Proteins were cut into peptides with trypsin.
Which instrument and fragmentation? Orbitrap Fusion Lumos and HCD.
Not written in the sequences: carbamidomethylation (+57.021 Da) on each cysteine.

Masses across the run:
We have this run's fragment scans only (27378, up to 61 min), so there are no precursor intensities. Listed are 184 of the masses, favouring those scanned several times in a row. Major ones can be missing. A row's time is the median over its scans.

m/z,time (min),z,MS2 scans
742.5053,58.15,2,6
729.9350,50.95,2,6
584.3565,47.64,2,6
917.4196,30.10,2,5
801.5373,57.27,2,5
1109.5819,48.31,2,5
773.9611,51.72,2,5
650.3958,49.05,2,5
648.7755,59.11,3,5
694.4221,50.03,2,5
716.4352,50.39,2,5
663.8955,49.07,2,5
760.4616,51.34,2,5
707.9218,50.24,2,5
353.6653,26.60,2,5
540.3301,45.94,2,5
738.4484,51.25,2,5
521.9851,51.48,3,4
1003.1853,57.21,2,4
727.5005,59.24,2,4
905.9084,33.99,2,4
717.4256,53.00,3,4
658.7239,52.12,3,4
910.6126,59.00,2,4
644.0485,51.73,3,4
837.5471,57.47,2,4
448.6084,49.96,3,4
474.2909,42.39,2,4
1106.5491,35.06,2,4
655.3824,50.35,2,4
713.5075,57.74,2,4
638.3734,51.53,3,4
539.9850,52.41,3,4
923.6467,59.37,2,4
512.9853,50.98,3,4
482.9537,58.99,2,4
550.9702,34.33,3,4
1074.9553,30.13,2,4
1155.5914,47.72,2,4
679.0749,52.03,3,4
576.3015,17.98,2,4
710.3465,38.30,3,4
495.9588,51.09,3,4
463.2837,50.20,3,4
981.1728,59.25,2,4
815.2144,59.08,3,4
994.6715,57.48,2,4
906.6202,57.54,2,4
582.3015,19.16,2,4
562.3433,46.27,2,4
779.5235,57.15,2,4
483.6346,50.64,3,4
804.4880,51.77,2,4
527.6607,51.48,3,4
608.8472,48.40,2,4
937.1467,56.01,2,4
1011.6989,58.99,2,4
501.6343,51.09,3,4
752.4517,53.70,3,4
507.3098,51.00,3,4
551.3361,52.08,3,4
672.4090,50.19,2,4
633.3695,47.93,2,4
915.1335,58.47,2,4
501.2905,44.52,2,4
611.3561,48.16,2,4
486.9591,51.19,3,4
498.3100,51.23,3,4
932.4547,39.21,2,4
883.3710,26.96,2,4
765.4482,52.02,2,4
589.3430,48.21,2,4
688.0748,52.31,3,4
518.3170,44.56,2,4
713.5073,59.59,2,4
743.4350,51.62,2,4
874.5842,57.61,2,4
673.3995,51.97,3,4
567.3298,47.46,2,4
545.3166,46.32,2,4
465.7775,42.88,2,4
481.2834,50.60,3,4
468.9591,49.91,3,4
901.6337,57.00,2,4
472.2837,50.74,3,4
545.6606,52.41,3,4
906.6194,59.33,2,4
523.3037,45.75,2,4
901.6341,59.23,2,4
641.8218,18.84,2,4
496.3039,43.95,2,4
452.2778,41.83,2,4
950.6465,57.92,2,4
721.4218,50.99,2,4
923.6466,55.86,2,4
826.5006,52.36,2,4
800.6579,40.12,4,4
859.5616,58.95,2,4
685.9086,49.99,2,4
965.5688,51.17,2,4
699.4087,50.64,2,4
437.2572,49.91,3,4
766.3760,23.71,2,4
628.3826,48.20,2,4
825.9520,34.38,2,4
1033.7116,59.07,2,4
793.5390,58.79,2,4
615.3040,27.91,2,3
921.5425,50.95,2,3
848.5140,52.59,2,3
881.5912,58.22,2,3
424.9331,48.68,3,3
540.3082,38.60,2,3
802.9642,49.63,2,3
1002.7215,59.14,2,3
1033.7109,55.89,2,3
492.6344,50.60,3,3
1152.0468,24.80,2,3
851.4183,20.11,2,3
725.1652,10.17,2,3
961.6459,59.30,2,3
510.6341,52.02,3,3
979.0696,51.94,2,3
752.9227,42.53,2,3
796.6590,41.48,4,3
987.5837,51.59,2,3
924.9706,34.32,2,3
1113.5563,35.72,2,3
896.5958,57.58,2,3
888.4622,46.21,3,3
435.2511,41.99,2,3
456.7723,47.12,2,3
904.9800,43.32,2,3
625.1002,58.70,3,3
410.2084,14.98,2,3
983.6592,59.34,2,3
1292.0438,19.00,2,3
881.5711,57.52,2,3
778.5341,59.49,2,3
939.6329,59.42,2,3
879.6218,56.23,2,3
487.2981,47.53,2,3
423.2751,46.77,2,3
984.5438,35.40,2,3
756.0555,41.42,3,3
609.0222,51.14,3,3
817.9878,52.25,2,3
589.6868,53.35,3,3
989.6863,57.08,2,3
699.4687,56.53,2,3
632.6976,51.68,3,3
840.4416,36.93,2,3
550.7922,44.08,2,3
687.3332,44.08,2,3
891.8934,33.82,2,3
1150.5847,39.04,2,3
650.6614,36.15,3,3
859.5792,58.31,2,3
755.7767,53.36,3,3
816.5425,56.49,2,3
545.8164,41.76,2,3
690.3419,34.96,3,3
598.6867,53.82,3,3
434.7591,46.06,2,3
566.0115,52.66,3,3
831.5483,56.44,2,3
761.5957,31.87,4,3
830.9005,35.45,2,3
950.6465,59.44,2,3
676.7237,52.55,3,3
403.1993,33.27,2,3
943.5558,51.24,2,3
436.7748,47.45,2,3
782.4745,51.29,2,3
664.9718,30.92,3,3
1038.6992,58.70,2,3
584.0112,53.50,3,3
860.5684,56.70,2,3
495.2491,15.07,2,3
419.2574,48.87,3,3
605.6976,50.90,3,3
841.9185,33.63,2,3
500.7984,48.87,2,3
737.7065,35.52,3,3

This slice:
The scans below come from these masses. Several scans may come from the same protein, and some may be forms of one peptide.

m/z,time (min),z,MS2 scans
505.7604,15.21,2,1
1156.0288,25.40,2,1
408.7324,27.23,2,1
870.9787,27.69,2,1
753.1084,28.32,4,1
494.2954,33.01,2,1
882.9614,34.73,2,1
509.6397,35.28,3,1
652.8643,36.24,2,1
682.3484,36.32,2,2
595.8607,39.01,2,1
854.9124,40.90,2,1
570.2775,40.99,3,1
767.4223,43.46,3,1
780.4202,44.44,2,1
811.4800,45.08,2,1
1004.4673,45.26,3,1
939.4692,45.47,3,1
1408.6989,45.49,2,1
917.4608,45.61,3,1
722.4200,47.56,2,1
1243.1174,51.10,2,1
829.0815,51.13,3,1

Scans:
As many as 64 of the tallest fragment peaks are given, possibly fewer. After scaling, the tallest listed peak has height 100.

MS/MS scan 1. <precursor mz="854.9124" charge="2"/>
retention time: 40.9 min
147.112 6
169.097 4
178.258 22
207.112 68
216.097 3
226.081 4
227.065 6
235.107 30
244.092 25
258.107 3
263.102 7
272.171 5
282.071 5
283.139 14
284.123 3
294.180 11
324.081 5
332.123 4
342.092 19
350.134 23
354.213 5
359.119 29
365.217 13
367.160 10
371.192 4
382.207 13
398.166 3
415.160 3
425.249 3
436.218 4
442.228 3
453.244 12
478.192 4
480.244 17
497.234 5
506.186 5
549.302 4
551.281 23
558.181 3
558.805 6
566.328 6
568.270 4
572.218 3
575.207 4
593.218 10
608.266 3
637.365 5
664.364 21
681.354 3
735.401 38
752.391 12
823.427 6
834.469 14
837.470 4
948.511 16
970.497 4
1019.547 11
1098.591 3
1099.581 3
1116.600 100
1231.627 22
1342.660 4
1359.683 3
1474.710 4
Peak annotations: {"147.112": "y1", "294.180": "y2", "365.217": "y3", "480.244": "y4", "551.281": "y5", "664.364": "y6", "735.401": "y7", "834.469": "y8", "948.511": "y9", "1019.547": "y10", "1116.600": "y11", "558.805": "y11++", "1231.627": "y12", "1359.683": "y13", "1474.710": "y14", "235.107": "b2", "350.134": "b3", "478.192": "b4", "593.218": "b5", "1098.591": "y11-H2O", "1099.581": "y11-NH3", "1342.660": "y13-NH3", "332.123": "b3-H2O", "575.207": "b5-H2O", "207.112": "a2", "169.097": "internal-PA", "216.097": "internal-DQ-CO", "244.092": "internal-DQ", "258.107": "internal-ADA", "263.102": "internal-FD", "283.139": "internal-PAN", "284.123": "internal-DPA", "359.119": "internal-DQD", "371.192": "internal-ALAD", "382.207": "internal-PANV", "398.166": "internal-DPAN", "453.244": "internal-PANVA", "506.186": "internal-FDQD", "566.328": "internal-PANVAL"}
Peptide candidates:
1. SFDQDPANVALADAFK (secure, 99%)

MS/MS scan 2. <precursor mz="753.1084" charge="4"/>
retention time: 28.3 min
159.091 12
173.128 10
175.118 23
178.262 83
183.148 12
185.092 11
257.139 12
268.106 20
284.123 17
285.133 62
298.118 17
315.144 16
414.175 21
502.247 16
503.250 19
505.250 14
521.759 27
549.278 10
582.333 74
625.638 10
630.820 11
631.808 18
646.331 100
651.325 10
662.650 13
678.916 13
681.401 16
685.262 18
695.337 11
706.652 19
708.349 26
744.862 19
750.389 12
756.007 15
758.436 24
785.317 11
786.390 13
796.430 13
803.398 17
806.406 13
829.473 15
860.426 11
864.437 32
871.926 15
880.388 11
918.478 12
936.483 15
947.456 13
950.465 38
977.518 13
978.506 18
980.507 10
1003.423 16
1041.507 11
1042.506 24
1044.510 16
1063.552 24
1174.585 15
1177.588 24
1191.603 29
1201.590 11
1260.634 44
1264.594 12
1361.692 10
Peak annotations: {"175.118": "y1", "549.278": "y5", "646.331": "y6", "860.426": "y8", "1264.594": "y12", "947.456": "y18++", "285.133": "b2", "414.175": "b3", "785.317": "b7", "1003.423": "b9", "582.333": "y6-CH4SO", "681.401": "y7-CH4SO", "796.430": "y8-CH4SO", "1044.510": "y10-CH4SO", "257.139": "a2"}
Peptide candidates:
1. FHEAQDGFAIHGINHAGVTM(ox)DVPAM(ox)VGR (probable, 90%)

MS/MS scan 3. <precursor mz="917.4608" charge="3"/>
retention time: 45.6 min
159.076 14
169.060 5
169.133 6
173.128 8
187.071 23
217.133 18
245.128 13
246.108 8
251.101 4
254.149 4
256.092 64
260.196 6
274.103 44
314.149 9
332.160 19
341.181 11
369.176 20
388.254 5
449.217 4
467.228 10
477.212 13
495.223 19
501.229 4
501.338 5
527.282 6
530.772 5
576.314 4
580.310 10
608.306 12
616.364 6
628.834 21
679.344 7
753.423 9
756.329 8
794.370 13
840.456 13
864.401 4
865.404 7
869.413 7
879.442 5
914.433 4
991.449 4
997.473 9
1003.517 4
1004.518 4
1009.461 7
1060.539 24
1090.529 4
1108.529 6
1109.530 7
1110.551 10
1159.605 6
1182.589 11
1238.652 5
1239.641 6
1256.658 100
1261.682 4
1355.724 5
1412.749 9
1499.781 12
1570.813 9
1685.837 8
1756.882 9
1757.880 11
Peak annotations: {"260.196": "y2", "388.254": "y3", "501.338": "y4", "616.364": "y5", "753.423": "y6", "840.456": "y7", "1003.517": "y8", "1060.539": "y9", "530.772": "y9++", "1159.605": "y10", "580.310": "y10++", "1256.658": "y11", "628.834": "y11++", "1355.724": "y12", "1412.749": "y13", "1499.781": "y14", "1570.813": "y15", "1685.837": "y16", "1756.882": "y17", "1182.589": "y22++", "187.071": "b2", "274.103": "b3", "1238.652": "y11-H2O", "1239.641": "y11-NH3", "169.060": "b2-H2O", "256.092": "b3-H2O", "369.176": "b4-H2O", "159.076": "a2", "246.108": "a3", "217.133": "internal-PF-CO", "245.128": "internal-PF", "251.101": "internal-SY", "254.149": "internal-GVP", "314.149": "internal-PFS-H2O", "332.160": "internal-PFS", "341.181": "internal-SGVP", "495.223": "internal-PFSY", "608.306": "internal-PFSYI", "679.344": "internal-PFSYIA", "1004.518": "y8 iso1", "1757.880": "y17 iso1"}
Peptide candidates:
1. DASIPFSYIADASGVPVGYSHDIQLK (secure, 99%)

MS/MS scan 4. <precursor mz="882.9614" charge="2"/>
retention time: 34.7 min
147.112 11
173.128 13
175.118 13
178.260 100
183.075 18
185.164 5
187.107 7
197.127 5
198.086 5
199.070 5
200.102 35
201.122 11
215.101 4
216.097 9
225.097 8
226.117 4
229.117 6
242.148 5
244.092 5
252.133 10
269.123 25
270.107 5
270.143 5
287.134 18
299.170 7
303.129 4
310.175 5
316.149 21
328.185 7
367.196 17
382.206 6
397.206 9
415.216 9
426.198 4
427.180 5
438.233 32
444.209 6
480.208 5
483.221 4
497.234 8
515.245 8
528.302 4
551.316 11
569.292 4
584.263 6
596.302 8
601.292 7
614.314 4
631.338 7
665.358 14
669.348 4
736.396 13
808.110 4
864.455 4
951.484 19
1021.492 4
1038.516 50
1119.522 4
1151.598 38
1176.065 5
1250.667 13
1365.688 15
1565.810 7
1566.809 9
Peak annotations: {"147.112": "y1", "310.175": "y2", "367.196": "y3", "438.233": "y4", "551.316": "y5", "665.358": "y6", "736.396": "y7", "864.455": "y8", "951.484": "y9", "1038.516": "y10", "1151.598": "y11", "1250.667": "y12", "1365.688": "y13", "1565.810": "y15", "200.102": "b2", "287.134": "b3", "515.245": "b5", "614.314": "b6", "1021.492": "y10-NH3", "183.075": "b2-NH3", "269.123": "b3-H2O", "270.107": "b3-NH3", "382.206": "b4-H2O", "497.234": "b5-H2O", "596.302": "b6-H2O", "173.128": "internal-SL-CO", "187.107": "internal-DV-CO", "198.086": "internal-QS-H2O", "201.122": "internal-SL", "215.101": "internal-DV", "216.097": "internal-QS", "229.117": "internal-LD", "242.148": "internal-IAG", "299.170": "internal-ANI", "303.129": "internal-SSQ", "316.149": "internal-SLD", "328.185": "internal-LDV", "415.216": "internal-SLDV", "444.209": "internal-QSLD", "1566.809": "y15 iso1"}
Peptide candidates:
1. AQSLDVLSSQANIAGYK (secure, 99%)

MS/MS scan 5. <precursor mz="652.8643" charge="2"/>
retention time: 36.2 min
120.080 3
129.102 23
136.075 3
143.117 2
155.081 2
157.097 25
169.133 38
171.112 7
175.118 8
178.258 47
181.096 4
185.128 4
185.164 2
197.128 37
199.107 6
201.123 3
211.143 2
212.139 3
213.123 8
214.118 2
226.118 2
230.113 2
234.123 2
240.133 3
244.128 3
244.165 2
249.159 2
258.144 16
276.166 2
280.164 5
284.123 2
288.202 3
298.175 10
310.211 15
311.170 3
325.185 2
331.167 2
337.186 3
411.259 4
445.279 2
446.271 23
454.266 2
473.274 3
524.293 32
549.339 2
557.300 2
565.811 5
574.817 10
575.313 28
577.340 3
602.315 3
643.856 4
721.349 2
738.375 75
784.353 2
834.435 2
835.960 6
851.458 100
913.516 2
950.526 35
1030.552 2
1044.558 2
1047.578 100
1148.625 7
Peak annotations: {"175.118": "y1", "276.166": "y2", "446.271": "y4", "575.313": "y5", "738.375": "y6", "851.458": "y7", "950.526": "y8", "1047.578": "y9", "524.293": "y9++", "1148.625": "y10", "574.817": "y10++", "157.097": "b2", "258.144": "b3", "454.266": "b5", "557.300": "y5-H2O", "721.349": "y6-NH3", "834.435": "y7-NH3", "1030.552": "y9-NH3", "565.811": "y10-H2O++", "240.133": "b3-H2O", "337.186": "b4-H2O", "549.339": "b6-H2O", "129.102": "a2", "643.856": "parent-H2O++", "143.117": "internal-GL-CO", "169.133": "internal-PV-CO", "171.112": "internal-GL", "181.096": "internal-TP-H2O", "197.128": "internal-PV", "199.107": "internal-TP", "201.123": "internal-VT", "280.164": "internal-VTP-H2O", "298.175": "internal-VTP", "310.211": "internal-PVL", "411.259": "internal-TPVL", "473.274": "internal-PVLY", "602.315": "internal-PVLYE", "136.075": "immonium Y"}
Peptide candidates:
1. GVTPVLYEGLTR (secure, 99%)

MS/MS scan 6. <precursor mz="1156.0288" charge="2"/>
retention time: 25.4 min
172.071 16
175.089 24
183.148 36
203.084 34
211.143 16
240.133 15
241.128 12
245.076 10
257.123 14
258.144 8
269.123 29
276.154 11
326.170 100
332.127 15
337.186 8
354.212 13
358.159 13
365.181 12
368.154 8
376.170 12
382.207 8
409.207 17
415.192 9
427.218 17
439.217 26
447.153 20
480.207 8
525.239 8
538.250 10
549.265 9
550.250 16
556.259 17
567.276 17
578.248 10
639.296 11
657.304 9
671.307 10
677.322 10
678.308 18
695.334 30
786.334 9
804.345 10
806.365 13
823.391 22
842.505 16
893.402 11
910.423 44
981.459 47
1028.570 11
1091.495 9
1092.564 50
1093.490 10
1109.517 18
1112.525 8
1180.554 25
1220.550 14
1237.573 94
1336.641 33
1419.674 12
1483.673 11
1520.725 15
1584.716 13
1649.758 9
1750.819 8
Peak annotations: {"276.154": "y2", "439.217": "y3", "567.276": "y4", "695.334": "y5", "823.391": "y6", "910.423": "y7", "981.459": "y8", "1109.517": "y9", "1180.554": "y10", "1237.573": "y11", "1336.641": "y12", "1483.673": "y13", "1584.716": "y14", "172.071": "b2", "269.123": "b3", "382.207": "b4", "258.144": "y2-H2O", "549.265": "y4-H2O", "550.250": "y4-NH3", "677.322": "y5-H2O", "678.308": "y5-NH3", "806.365": "y6-NH3", "893.402": "y7-NH3", "1220.550": "y11-NH3", "1419.674": "y13-CH4SO", "1520.725": "y14-CH4SO", "1750.819": "y16-CH4SO", "365.181": "b4-NH3", "480.207": "b5-NH3", "241.128": "a3", "354.212": "a4", "183.148": "internal-PL-CO", "211.143": "internal-PL", "257.123": "internal-QQ", "326.170": "internal-PLD", "415.192": "internal-QASQ", "427.218": "internal-PLDT", "556.259": "internal-PLDTE", "657.304": "internal-PLDTET"}
Peptide candidates:
1. GNPLDTETM(ox)VGAQASQQQYEK (secure, 99%)

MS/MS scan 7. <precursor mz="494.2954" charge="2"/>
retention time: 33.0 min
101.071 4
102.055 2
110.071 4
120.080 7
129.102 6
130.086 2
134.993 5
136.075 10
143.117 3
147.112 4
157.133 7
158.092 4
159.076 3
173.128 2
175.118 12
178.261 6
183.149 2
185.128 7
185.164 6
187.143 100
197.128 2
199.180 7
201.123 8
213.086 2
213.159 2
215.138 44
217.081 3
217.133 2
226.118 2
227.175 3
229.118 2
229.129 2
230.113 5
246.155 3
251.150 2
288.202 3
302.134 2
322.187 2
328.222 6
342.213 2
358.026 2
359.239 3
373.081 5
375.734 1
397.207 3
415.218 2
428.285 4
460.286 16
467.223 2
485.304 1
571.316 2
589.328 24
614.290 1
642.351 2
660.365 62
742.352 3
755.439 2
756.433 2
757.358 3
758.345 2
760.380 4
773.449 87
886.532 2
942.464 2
Peak annotations: {"175.118": "y1", "246.155": "y2", "359.239": "y3", "460.286": "y4", "589.328": "y5", "660.365": "y6", "773.449": "y7", "886.532": "y8", "215.138": "b2", "328.222": "b3", "158.092": "y1-NH3", "229.129": "y2-NH3", "342.213": "y3-NH3", "571.316": "y5-H2O", "642.351": "y6-H2O", "755.439": "y7-H2O", "197.128": "b2-H2O", "187.143": "a2", "157.133": "internal-LA-CO", "185.128": "internal-LA", "199.180": "internal-LL-CO", "227.175": "internal-LL", "302.134": "internal-AET", "415.218": "internal-LAET", "102.055": "immonium E"}
Peptide candidates:
1. TLLAETLAR (secure, 99%)

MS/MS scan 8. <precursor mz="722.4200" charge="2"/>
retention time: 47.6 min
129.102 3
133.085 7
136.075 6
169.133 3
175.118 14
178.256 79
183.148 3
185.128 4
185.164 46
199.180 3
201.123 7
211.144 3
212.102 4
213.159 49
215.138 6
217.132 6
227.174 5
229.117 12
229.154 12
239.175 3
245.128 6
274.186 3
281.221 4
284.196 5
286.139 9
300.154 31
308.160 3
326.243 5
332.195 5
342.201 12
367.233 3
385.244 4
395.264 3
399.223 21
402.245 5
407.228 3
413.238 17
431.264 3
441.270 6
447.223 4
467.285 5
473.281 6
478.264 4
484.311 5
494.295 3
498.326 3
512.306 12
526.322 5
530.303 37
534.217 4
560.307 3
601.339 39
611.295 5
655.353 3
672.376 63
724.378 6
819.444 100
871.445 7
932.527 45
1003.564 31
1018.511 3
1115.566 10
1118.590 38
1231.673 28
Peak annotations: {"175.118": "y1", "274.186": "y2", "402.245": "y3", "473.281": "y4", "530.303": "y5", "601.339": "y6", "672.376": "y7", "819.444": "y8", "932.527": "y9", "1003.564": "y10", "1118.590": "y11", "1231.673": "y12", "213.159": "b2", "326.243": "b3", "441.270": "b4", "512.306": "b5", "655.353": "y7-NH3", "494.295": "b5-H2O", "185.164": "a2", "484.311": "a5", "185.128": "internal-AL", "199.180": "internal-LL-CO", "201.123": "internal-LD-CO", "227.174": "internal-LL", "229.117": "internal-LD", "300.154": "internal-LDA", "332.195": "internal-ALF", "342.201": "internal-LLD", "413.238": "internal-LLDA", "447.223": "internal-DALF"}
Peptide candidates:
1. VLLDALFAAGAQVR (secure, 99%)

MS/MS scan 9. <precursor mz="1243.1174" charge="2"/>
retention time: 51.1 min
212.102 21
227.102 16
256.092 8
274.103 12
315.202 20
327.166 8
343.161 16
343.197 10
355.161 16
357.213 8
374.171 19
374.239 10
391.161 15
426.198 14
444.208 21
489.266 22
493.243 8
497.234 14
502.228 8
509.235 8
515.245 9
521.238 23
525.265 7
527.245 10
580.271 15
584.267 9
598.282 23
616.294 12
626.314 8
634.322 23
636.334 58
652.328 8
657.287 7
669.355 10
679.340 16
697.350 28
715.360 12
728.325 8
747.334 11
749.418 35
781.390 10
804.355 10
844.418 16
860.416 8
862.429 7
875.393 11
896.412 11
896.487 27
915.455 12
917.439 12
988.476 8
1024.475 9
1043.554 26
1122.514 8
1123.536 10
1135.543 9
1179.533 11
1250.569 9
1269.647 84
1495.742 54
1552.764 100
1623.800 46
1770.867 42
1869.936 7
Peak annotations: {"374.239": "y3", "489.266": "y4", "636.334": "y5", "749.418": "y6", "896.487": "y7", "1043.554": "y8", "1269.647": "y10", "1495.742": "y12", "1552.764": "y13", "1623.800": "y14", "1770.867": "y15", "1869.936": "y16", "343.197": "b4", "515.245": "b6", "616.294": "b7", "715.360": "b8", "862.429": "b9", "357.213": "y3-NH3", "212.102": "b3-H2O", "497.234": "b6-H2O", "598.282": "b7-H2O", "697.350": "b8-H2O", "844.418": "b9-H2O", "915.455": "b10-H2O", "315.202": "a4", "227.102": "internal-PE", "256.092": "internal-GDT-H2O", "274.103": "internal-GDT", "343.161": "internal-DQV", "355.161": "internal-AGPE", "374.171": "internal-PEF", "391.161": "internal-FDQ", "521.238": "internal-PEFF", "634.322": "internal-PEFFI", "747.334": "internal-PEPEFF", "781.390": "internal-PEFFIF"}
Peptide candidates:
1. ATGIGDTVFAGPEPEFFIFDQVK (secure, 99%)

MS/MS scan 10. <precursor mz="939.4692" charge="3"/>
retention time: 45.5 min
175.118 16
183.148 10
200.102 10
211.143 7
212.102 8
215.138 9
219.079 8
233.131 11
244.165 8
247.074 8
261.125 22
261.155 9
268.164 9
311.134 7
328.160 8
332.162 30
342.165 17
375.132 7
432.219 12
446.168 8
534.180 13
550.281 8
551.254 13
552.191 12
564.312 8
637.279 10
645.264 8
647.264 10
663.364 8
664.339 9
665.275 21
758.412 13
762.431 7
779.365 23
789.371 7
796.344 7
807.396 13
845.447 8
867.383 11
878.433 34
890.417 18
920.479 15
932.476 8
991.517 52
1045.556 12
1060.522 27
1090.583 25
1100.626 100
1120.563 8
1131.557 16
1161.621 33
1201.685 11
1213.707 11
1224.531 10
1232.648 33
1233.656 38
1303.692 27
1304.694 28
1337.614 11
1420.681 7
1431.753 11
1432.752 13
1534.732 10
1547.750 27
Peak annotations: {"175.118": "y1", "432.219": "y4", "789.371": "y7", "890.417": "y8", "1060.522": "y10", "1131.557": "y11", "1420.681": "y14", "1534.732": "y15", "311.134": "b3-H2O"}
Peptide candidates:
1. EAQN(deam)GLAVTLANVNSTTAGLTELDAEGR (favoured, 75%)
2. EAQNGLAVTLAN(deam)VNSTTAGLTELDAEGR (outside chance, 15%)
3. something else (outside chance, 10%)

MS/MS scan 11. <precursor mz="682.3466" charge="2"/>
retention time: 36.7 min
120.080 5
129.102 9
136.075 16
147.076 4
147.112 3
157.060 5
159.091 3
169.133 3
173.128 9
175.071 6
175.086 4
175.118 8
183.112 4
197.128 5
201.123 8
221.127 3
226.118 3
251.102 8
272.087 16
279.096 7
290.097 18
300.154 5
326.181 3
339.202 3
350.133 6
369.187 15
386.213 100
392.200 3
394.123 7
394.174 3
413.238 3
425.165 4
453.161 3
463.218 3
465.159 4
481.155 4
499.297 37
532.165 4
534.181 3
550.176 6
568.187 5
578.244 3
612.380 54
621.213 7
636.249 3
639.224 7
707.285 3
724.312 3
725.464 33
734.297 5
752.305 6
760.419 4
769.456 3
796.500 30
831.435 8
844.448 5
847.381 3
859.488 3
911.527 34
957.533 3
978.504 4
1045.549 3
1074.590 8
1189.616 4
Peak annotations: {"175.118": "y1", "386.213": "y4", "499.297": "y5", "612.380": "y6", "725.464": "y7", "796.500": "y8", "911.527": "y9", "1074.590": "y10", "1189.616": "y11", "175.071": "b2", "290.097": "b3", "453.161": "b4", "568.187": "b5", "639.224": "b6", "752.305": "b7", "369.187": "y4-NH3", "157.060": "b2-H2O", "272.087": "b3-H2O", "550.176": "b5-H2O", "621.213": "b6-H2O", "734.297": "b7-H2O", "847.381": "b8-H2O", "147.076": "a2", "425.165": "a4", "724.312": "a7", "251.102": "internal-DY-CO", "279.096": "internal-DY", "300.154": "internal-DAL", "350.133": "internal-YDA", "394.123": "internal-DYD", "413.238": "internal-DALL", "463.218": "internal-YDAL", "465.159": "internal-DYDA", "481.155": "internal-SDYD", "136.075": "immonium Y"}
Peptide candidates:
1. SSDYDALLIPGGR (secure, 99%)

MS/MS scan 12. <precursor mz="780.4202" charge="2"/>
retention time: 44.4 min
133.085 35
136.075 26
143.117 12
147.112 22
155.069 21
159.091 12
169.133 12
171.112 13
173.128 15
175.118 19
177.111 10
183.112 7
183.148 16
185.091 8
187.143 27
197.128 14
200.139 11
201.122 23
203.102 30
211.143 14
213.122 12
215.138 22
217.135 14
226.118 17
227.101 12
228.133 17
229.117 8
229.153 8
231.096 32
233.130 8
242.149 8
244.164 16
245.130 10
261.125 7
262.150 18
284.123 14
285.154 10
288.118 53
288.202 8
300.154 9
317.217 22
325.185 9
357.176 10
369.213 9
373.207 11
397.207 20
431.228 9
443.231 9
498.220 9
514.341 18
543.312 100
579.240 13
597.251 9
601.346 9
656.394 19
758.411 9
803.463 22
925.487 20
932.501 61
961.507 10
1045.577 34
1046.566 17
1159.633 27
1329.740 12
Peak annotations: {"147.112": "y1", "317.217": "y3", "543.312": "y5", "656.394": "y6", "803.463": "y7", "932.501": "y8", "1159.633": "y10", "1329.740": "y12", "231.096": "b2", "288.118": "b3", "498.220": "b5-NH3", "203.102": "a2", "284.123": "internal-PEG", "285.154": "internal-GLN", "300.154": "internal-EGL", "357.176": "internal-NIE", "397.207": "internal-LPEG"}
Peptide candidates:
1. TEGLNIEFLPEGIK (secure, 99%)

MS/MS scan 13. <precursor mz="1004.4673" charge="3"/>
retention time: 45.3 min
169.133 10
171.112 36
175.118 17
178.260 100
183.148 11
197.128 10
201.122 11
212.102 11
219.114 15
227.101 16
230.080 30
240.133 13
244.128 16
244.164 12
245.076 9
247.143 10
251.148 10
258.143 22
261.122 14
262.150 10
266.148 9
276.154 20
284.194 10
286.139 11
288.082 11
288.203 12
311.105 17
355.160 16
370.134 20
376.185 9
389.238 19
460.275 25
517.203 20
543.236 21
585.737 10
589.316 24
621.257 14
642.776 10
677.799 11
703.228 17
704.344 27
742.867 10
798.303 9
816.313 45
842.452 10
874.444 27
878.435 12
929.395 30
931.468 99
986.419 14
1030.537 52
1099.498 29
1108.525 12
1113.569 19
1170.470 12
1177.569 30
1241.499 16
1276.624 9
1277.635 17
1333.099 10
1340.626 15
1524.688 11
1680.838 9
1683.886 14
Peak annotations: {"276.154": "y2", "389.238": "y3", "460.275": "y4", "589.316": "y5", "704.344": "y6", "874.444": "y8", "931.468": "y9", "1030.537": "y10", "1177.569": "y11", "1340.626": "y12", "171.112": "b2", "284.194": "b3", "986.419": "b9", "1099.498": "b10", "1524.688": "b14", "258.143": "y2-H2O", "1113.569": "y11-CH4SO", "286.139": "internal-LN(deam)G", "288.082": "internal-N(deam)GD", "355.160": "internal-PEQ"}
Peptide candidates:
1. GILN(deam)GDYDHLPEQAFYM(ox)VGGIDEAIEK (probable, 90%)

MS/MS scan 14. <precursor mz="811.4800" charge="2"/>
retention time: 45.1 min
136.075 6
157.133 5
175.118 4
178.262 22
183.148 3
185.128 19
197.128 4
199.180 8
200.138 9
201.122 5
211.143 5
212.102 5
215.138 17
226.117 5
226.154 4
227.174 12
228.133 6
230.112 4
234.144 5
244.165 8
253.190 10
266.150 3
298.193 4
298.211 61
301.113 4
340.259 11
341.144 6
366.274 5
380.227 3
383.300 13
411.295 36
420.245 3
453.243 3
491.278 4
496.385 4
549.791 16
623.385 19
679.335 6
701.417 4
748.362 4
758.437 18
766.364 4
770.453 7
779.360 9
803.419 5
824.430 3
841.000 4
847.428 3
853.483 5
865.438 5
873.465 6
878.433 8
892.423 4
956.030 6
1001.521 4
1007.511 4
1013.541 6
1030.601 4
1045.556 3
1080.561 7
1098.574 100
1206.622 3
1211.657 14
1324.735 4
Peak annotations: {"234.144": "y2", "420.245": "y4", "491.278": "y5", "701.417": "y7", "758.437": "y8", "873.465": "y9", "1001.521": "y10", "1098.574": "y11", "549.791": "y11++", "1211.657": "y12", "1324.735": "y13", "185.128": "b2", "298.211": "b3", "411.295": "b4", "1080.561": "y11-H2O", "157.133": "a2", "383.300": "a4", "183.148": "internal-LP-CO", "199.180": "internal-LL-CO", "211.143": "internal-LP", "226.117": "internal-PQ", "227.174": "internal-LL", "301.113": "internal-QDG", "340.259": "internal-LLL", "341.144": "internal-PQD"}
Peptide candidates:
1. IALLLPQDGPLASVSK (secure, 99%)

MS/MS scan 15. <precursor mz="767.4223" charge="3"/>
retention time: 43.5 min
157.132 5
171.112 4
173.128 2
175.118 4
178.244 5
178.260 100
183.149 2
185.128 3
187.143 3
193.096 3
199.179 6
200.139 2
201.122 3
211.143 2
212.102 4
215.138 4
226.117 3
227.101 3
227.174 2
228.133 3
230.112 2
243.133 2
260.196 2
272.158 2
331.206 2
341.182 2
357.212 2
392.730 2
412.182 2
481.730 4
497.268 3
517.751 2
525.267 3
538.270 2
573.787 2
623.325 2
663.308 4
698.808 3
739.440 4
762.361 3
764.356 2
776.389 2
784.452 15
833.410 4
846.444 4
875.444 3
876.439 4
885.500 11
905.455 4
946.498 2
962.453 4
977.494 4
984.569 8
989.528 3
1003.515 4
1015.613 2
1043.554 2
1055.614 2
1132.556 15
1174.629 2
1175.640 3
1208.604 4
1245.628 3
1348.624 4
Peak annotations: {"260.196": "y2", "187.143": "y3++", "784.452": "y7", "392.730": "y7++", "885.500": "y8", "984.569": "y9", "171.112": "b2", "833.410": "b8", "946.498": "b9", "1003.515": "b10", "1132.556": "b11", "623.325": "b12++", "272.158": "internal-AVT", "412.182": "internal-PEAN", "525.267": "internal-PEANI", "663.308": "internal-PDHLAE"}
Peptide candidates:
1. AVPDHLAELGELAVTPEANIIK (secure, 99%)

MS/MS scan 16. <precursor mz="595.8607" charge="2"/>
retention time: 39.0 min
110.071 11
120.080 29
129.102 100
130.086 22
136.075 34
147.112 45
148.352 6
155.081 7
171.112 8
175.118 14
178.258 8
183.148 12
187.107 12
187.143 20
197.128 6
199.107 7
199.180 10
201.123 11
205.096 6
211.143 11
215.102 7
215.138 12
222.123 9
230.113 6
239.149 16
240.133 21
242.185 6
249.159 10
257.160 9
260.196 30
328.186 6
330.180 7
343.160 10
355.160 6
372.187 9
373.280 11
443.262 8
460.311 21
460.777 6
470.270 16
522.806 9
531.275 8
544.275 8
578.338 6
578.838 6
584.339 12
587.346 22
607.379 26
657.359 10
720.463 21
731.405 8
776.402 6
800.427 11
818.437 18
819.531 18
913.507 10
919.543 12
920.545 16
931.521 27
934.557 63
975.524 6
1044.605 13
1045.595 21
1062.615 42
Peak annotations: {"147.112": "y1", "260.196": "y2", "373.280": "y3", "460.311": "y4", "607.379": "y5", "720.463": "y6", "819.531": "y7", "934.557": "y8", "1062.615": "y9", "257.160": "b2", "372.187": "b3", "584.339": "b5", "731.405": "b6", "818.437": "b7", "931.521": "b8", "1044.605": "b9", "522.806": "b9++", "129.102": "y1-H2O", "130.086": "y1-NH3", "242.185": "y2-H2O", "1045.595": "y9-NH3", "239.149": "b2-H2O", "240.133": "b2-NH3", "355.160": "b3-NH3", "800.427": "b7-H2O", "913.507": "b8-H2O", "587.346": "parent-NH3++", "187.107": "internal-DV-CO", "201.123": "internal-SL", "215.102": "internal-DV", "328.186": "internal-DVI", "343.160": "internal-QDV", "120.080": "immonium F"}
Peptide candidates:
1. KQDVIFSLLK (secure, 99%)

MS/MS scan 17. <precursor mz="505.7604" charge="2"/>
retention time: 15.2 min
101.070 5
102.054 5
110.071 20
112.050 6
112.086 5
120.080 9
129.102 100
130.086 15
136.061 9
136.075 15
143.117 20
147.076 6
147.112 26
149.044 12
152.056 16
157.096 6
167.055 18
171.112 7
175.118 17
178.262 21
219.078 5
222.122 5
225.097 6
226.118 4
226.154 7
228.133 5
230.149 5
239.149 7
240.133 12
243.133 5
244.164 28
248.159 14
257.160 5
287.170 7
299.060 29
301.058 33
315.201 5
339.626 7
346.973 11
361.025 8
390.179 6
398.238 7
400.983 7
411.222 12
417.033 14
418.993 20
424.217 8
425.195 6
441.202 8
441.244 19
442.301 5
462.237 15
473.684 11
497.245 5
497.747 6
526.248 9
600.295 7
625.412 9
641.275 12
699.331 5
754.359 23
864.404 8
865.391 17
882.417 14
Peak annotations: {"147.112": "y1", "248.159": "y2", "411.222": "y3", "526.248": "y4", "641.275": "y5", "754.359": "y6", "882.417": "y7", "257.160": "b2", "600.295": "b5", "864.404": "b7", "129.102": "y1-H2O", "130.086": "y1-NH3", "230.149": "y2-H2O", "865.391": "y7-NH3", "239.149": "b2-H2O", "240.133": "b2-NH3", "497.245": "parent-NH3++", "101.070": "immonium Q", "136.075": "immonium Y", "497.747": "parent-NH3++ iso1"}
Peptide candidates:
1. KQIDDYTK (secure, 99%)

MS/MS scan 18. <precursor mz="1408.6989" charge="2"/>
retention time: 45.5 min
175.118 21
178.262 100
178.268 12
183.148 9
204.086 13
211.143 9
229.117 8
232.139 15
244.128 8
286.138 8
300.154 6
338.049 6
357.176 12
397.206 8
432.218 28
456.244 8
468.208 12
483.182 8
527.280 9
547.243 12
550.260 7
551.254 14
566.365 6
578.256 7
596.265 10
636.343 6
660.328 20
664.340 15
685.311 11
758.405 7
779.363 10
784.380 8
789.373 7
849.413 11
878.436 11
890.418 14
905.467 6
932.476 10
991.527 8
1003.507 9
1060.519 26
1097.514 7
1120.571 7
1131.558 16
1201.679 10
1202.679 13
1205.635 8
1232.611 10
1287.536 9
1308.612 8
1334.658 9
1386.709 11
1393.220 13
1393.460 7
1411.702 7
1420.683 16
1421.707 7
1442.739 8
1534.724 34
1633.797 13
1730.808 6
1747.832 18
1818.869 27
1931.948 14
Peak annotations: {"175.118": "y1", "232.139": "y2", "432.218": "y4", "547.243": "y5", "660.328": "y6", "789.373": "y7", "890.418": "y8", "1003.507": "y9", "1060.519": "y10", "1131.558": "y11", "1232.611": "y12", "1420.683": "y14", "1534.724": "y15", "1633.797": "y16", "1747.832": "y17", "1818.869": "y18", "1931.948": "y19", "685.311": "b7", "784.380": "b8", "1730.808": "y17-NH3", "483.182": "b5-H2O", "596.265": "b6-H2O", "229.117": "internal-LD", "286.138": "internal-N(deam)GL", "300.154": "internal-LDA", "357.176": "internal-N(deam)GLA"}
Peptide candidates:
1. EAQN(deam)GLAVTLANVNSTTAGLTELDAEGR (probable, 85%)
2. something else (outside chance, 15%)

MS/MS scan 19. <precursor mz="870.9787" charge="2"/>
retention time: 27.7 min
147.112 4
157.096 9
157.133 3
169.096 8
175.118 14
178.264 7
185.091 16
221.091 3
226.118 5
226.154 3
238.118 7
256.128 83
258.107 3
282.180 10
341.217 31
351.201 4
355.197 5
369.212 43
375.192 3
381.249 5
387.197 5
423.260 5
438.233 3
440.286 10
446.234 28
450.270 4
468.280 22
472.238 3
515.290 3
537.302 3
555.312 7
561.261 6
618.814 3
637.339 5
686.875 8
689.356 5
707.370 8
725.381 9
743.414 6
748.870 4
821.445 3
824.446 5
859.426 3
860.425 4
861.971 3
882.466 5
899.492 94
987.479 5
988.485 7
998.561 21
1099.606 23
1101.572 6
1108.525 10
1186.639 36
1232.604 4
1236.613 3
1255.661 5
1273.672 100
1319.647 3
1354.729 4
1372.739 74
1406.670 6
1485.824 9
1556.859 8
Peak annotations: {"175.118": "y1", "446.234": "y4", "561.261": "y5", "689.356": "y6", "899.492": "y8", "998.561": "y9", "1099.606": "y10", "1186.639": "y11", "1273.672": "y12", "637.339": "y12++", "1372.739": "y13", "686.875": "y13++", "1485.824": "y14", "743.414": "y14++", "1556.859": "y15", "185.091": "b2", "256.128": "b3", "369.212": "b4", "468.280": "b5", "555.312": "b6", "882.466": "y8-NH3", "1255.661": "y12-H2O", "1354.729": "y13-H2O", "238.118": "b3-H2O", "351.201": "b4-H2O", "450.270": "b5-H2O", "537.302": "b6-H2O", "725.381": "b8-H2O", "824.446": "b9-H2O", "157.096": "a2", "341.217": "a4", "440.286": "a5", "861.971": "parent-H2O++", "169.096": "internal-PA", "258.107": "internal-DAA", "282.180": "internal-PAI", "381.249": "internal-PAIV"}
Peptide candidates:
1. SPAIVSSTVPLKDAAER (secure, 99%)

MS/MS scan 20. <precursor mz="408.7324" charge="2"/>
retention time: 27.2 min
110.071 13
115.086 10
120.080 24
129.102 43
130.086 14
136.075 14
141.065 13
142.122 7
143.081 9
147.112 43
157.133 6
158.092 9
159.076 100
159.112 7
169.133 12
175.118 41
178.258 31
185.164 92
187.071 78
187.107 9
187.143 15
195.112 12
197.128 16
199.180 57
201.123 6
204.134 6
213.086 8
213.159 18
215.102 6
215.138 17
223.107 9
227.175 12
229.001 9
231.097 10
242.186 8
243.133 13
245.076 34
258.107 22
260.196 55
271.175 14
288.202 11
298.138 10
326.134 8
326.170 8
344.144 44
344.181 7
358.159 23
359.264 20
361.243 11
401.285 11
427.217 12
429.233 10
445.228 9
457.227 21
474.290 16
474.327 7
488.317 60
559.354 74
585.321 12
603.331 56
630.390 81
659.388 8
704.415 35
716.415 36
Peak annotations: {"175.118": "y1", "288.202": "y2", "401.285": "y3", "488.317": "y4", "559.354": "y5", "630.390": "y6", "187.071": "b2", "258.107": "b3", "158.092": "y1-NH3", "271.175": "y2-NH3", "159.076": "a2"}
Peptide candidates:
1. DAAASLLR (secure, 99%)

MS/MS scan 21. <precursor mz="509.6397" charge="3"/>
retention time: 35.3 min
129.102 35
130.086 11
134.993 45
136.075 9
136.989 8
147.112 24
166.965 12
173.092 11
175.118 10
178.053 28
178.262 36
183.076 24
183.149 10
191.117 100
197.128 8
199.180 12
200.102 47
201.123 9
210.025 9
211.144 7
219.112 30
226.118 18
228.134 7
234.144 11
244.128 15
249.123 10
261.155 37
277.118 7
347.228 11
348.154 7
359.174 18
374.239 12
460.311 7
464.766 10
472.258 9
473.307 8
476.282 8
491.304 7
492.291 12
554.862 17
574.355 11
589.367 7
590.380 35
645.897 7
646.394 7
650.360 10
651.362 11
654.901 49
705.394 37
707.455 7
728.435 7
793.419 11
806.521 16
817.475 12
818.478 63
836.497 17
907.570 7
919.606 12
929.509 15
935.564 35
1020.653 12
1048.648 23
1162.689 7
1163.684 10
Peak annotations: {"147.112": "y1", "261.155": "y2", "374.239": "y3", "473.307": "y4", "554.862": "y10++", "590.380": "y11++", "654.901": "y12++", "728.435": "y13++", "219.112": "b2", "348.154": "b3", "129.102": "y1-H2O", "130.086": "y1-NH3", "244.128": "y2-NH3", "645.897": "y12-H2O++", "646.394": "y12-NH3++", "191.117": "a2"}
Peptide candidates:
1. AFEAGLRPIVVINK (secure, 99%)

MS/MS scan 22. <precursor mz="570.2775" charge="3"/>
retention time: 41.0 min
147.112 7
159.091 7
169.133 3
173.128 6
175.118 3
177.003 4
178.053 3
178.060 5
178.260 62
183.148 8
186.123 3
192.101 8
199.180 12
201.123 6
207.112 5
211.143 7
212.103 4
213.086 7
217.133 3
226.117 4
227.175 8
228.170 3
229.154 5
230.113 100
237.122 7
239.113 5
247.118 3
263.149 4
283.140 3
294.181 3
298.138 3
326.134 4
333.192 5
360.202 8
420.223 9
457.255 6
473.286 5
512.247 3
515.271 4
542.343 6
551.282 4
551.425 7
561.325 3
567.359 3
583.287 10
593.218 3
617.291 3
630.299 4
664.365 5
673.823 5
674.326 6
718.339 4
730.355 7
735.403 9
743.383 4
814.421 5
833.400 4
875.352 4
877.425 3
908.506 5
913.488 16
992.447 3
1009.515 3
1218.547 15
The same neutral mass as scan 1, at another charge and at about the same time. Recurring here: that scan's b5, y1, y2, y5, y6 and y7.
Peak annotations: {"147.112": "y1", "294.181": "y2", "551.282": "y5", "664.365": "y6", "735.403": "y7", "593.218": "b5", "875.352": "b8", "207.112": "a2"}
Peptide candidates:
1. SFDQDPANVALADAFK (probable, 90%)

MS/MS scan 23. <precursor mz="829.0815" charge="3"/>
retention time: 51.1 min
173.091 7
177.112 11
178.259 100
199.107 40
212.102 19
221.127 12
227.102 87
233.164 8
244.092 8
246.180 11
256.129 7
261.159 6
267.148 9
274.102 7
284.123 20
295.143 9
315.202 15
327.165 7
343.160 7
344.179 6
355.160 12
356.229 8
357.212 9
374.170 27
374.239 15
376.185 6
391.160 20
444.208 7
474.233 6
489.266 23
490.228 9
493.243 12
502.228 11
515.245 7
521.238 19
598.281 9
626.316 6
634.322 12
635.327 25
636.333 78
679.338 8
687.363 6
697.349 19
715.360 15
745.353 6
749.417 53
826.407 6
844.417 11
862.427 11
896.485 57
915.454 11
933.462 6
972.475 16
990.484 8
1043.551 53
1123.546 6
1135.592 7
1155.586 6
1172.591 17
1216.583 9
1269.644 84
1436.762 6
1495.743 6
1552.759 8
Same neutral mass as scan 9, in a different charge state and at about the same time. Recurring here: scan 9's y4, y5, y6, y7, y8, y10, y12 and y13.
Peak annotations: {"246.180": "y2", "374.239": "y3", "489.266": "y4", "636.333": "y5", "749.417": "y6", "896.485": "y7", "1043.551": "y8", "1172.591": "y9", "1269.644": "y10", "635.327": "y10++", "1495.743": "y12", "1552.759": "y13", "173.091": "b2", "515.245": "b6", "715.360": "b8", "862.427": "b9", "933.462": "b10", "990.484": "b11", "1216.583": "b13", "356.229": "y3-H2O", "357.212": "y3-NH3", "626.316": "y10-H2O++", "212.102": "b3-H2O", "598.281": "b7-H2O", "697.349": "b8-H2O", "844.417": "b9-H2O", "915.454": "b10-H2O", "972.475": "b11-H2O", "687.363": "a8", "199.107": "internal-PE-CO", "227.102": "internal-PE", "233.164": "internal-FI-CO", "244.092": "internal-DQ", "261.159": "internal-FI", "267.148": "internal-FF-CO", "274.102": "internal-GDT", "284.123": "internal-GPE", "295.143": "internal-FF", "343.160": "internal-DQV", "355.160": "internal-AGPE", "374.170": "internal-PEF", "376.185": "internal-IFD", "391.160": "internal-FDQ", "490.228": "internal-FDQV", "521.238": "internal-PEFF", "634.322": "internal-PEFFI"}
Peptide candidates:
1. ATGIGDTVFAGPEPEFFIFDQVK (secure, 99%)

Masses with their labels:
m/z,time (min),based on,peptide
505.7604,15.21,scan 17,KQIDDYTK
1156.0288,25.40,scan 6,GNPLDTETM(ox)VGAQASQQQYEK
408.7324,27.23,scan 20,DAAASLLR
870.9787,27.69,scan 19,SPAIVSSTVPLKDAAER
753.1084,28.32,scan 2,FHEAQDGFAIHGINHAGVTM(ox)DVPAM(ox)VGR
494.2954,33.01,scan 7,TLLAETLAR
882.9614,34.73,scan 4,AQSLDVLSSQANIAGYK
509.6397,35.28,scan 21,AFEAGLRPIVVINK
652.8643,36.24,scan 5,GVTPVLYEGLTR
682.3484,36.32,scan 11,SSDYDALLIPGGR
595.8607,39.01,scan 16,KQDVIFSLLK
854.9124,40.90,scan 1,SFDQDPANVALADAFK
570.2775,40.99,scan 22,SFDQDPANVALADAFK
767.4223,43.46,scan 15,AVPDHLAELGELAVTPEANIIK
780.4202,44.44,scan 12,TEGLNIEFLPEGIK
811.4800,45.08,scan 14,IALLLPQDGPLASVSK
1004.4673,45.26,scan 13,GILN(deam)GDYDHLPEQAFYM(ox)VGGIDEAIEK
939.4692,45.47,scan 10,EAQN(deam)GLAVTLANVNSTTAGLTELDAEGR (uncertain)
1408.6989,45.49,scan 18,EAQN(deam)GLAVTLANVNSTTAGLTELDAEGR
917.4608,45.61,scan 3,DASIPFSYIADASGVPVGYSHDIQLK
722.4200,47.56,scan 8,VLLDALFAAGAQVR
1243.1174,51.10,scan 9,ATGIGDTVFAGPEPEFFIFDQVK
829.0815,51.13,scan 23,ATGIGDTVFAGPEPEFFIFDQVK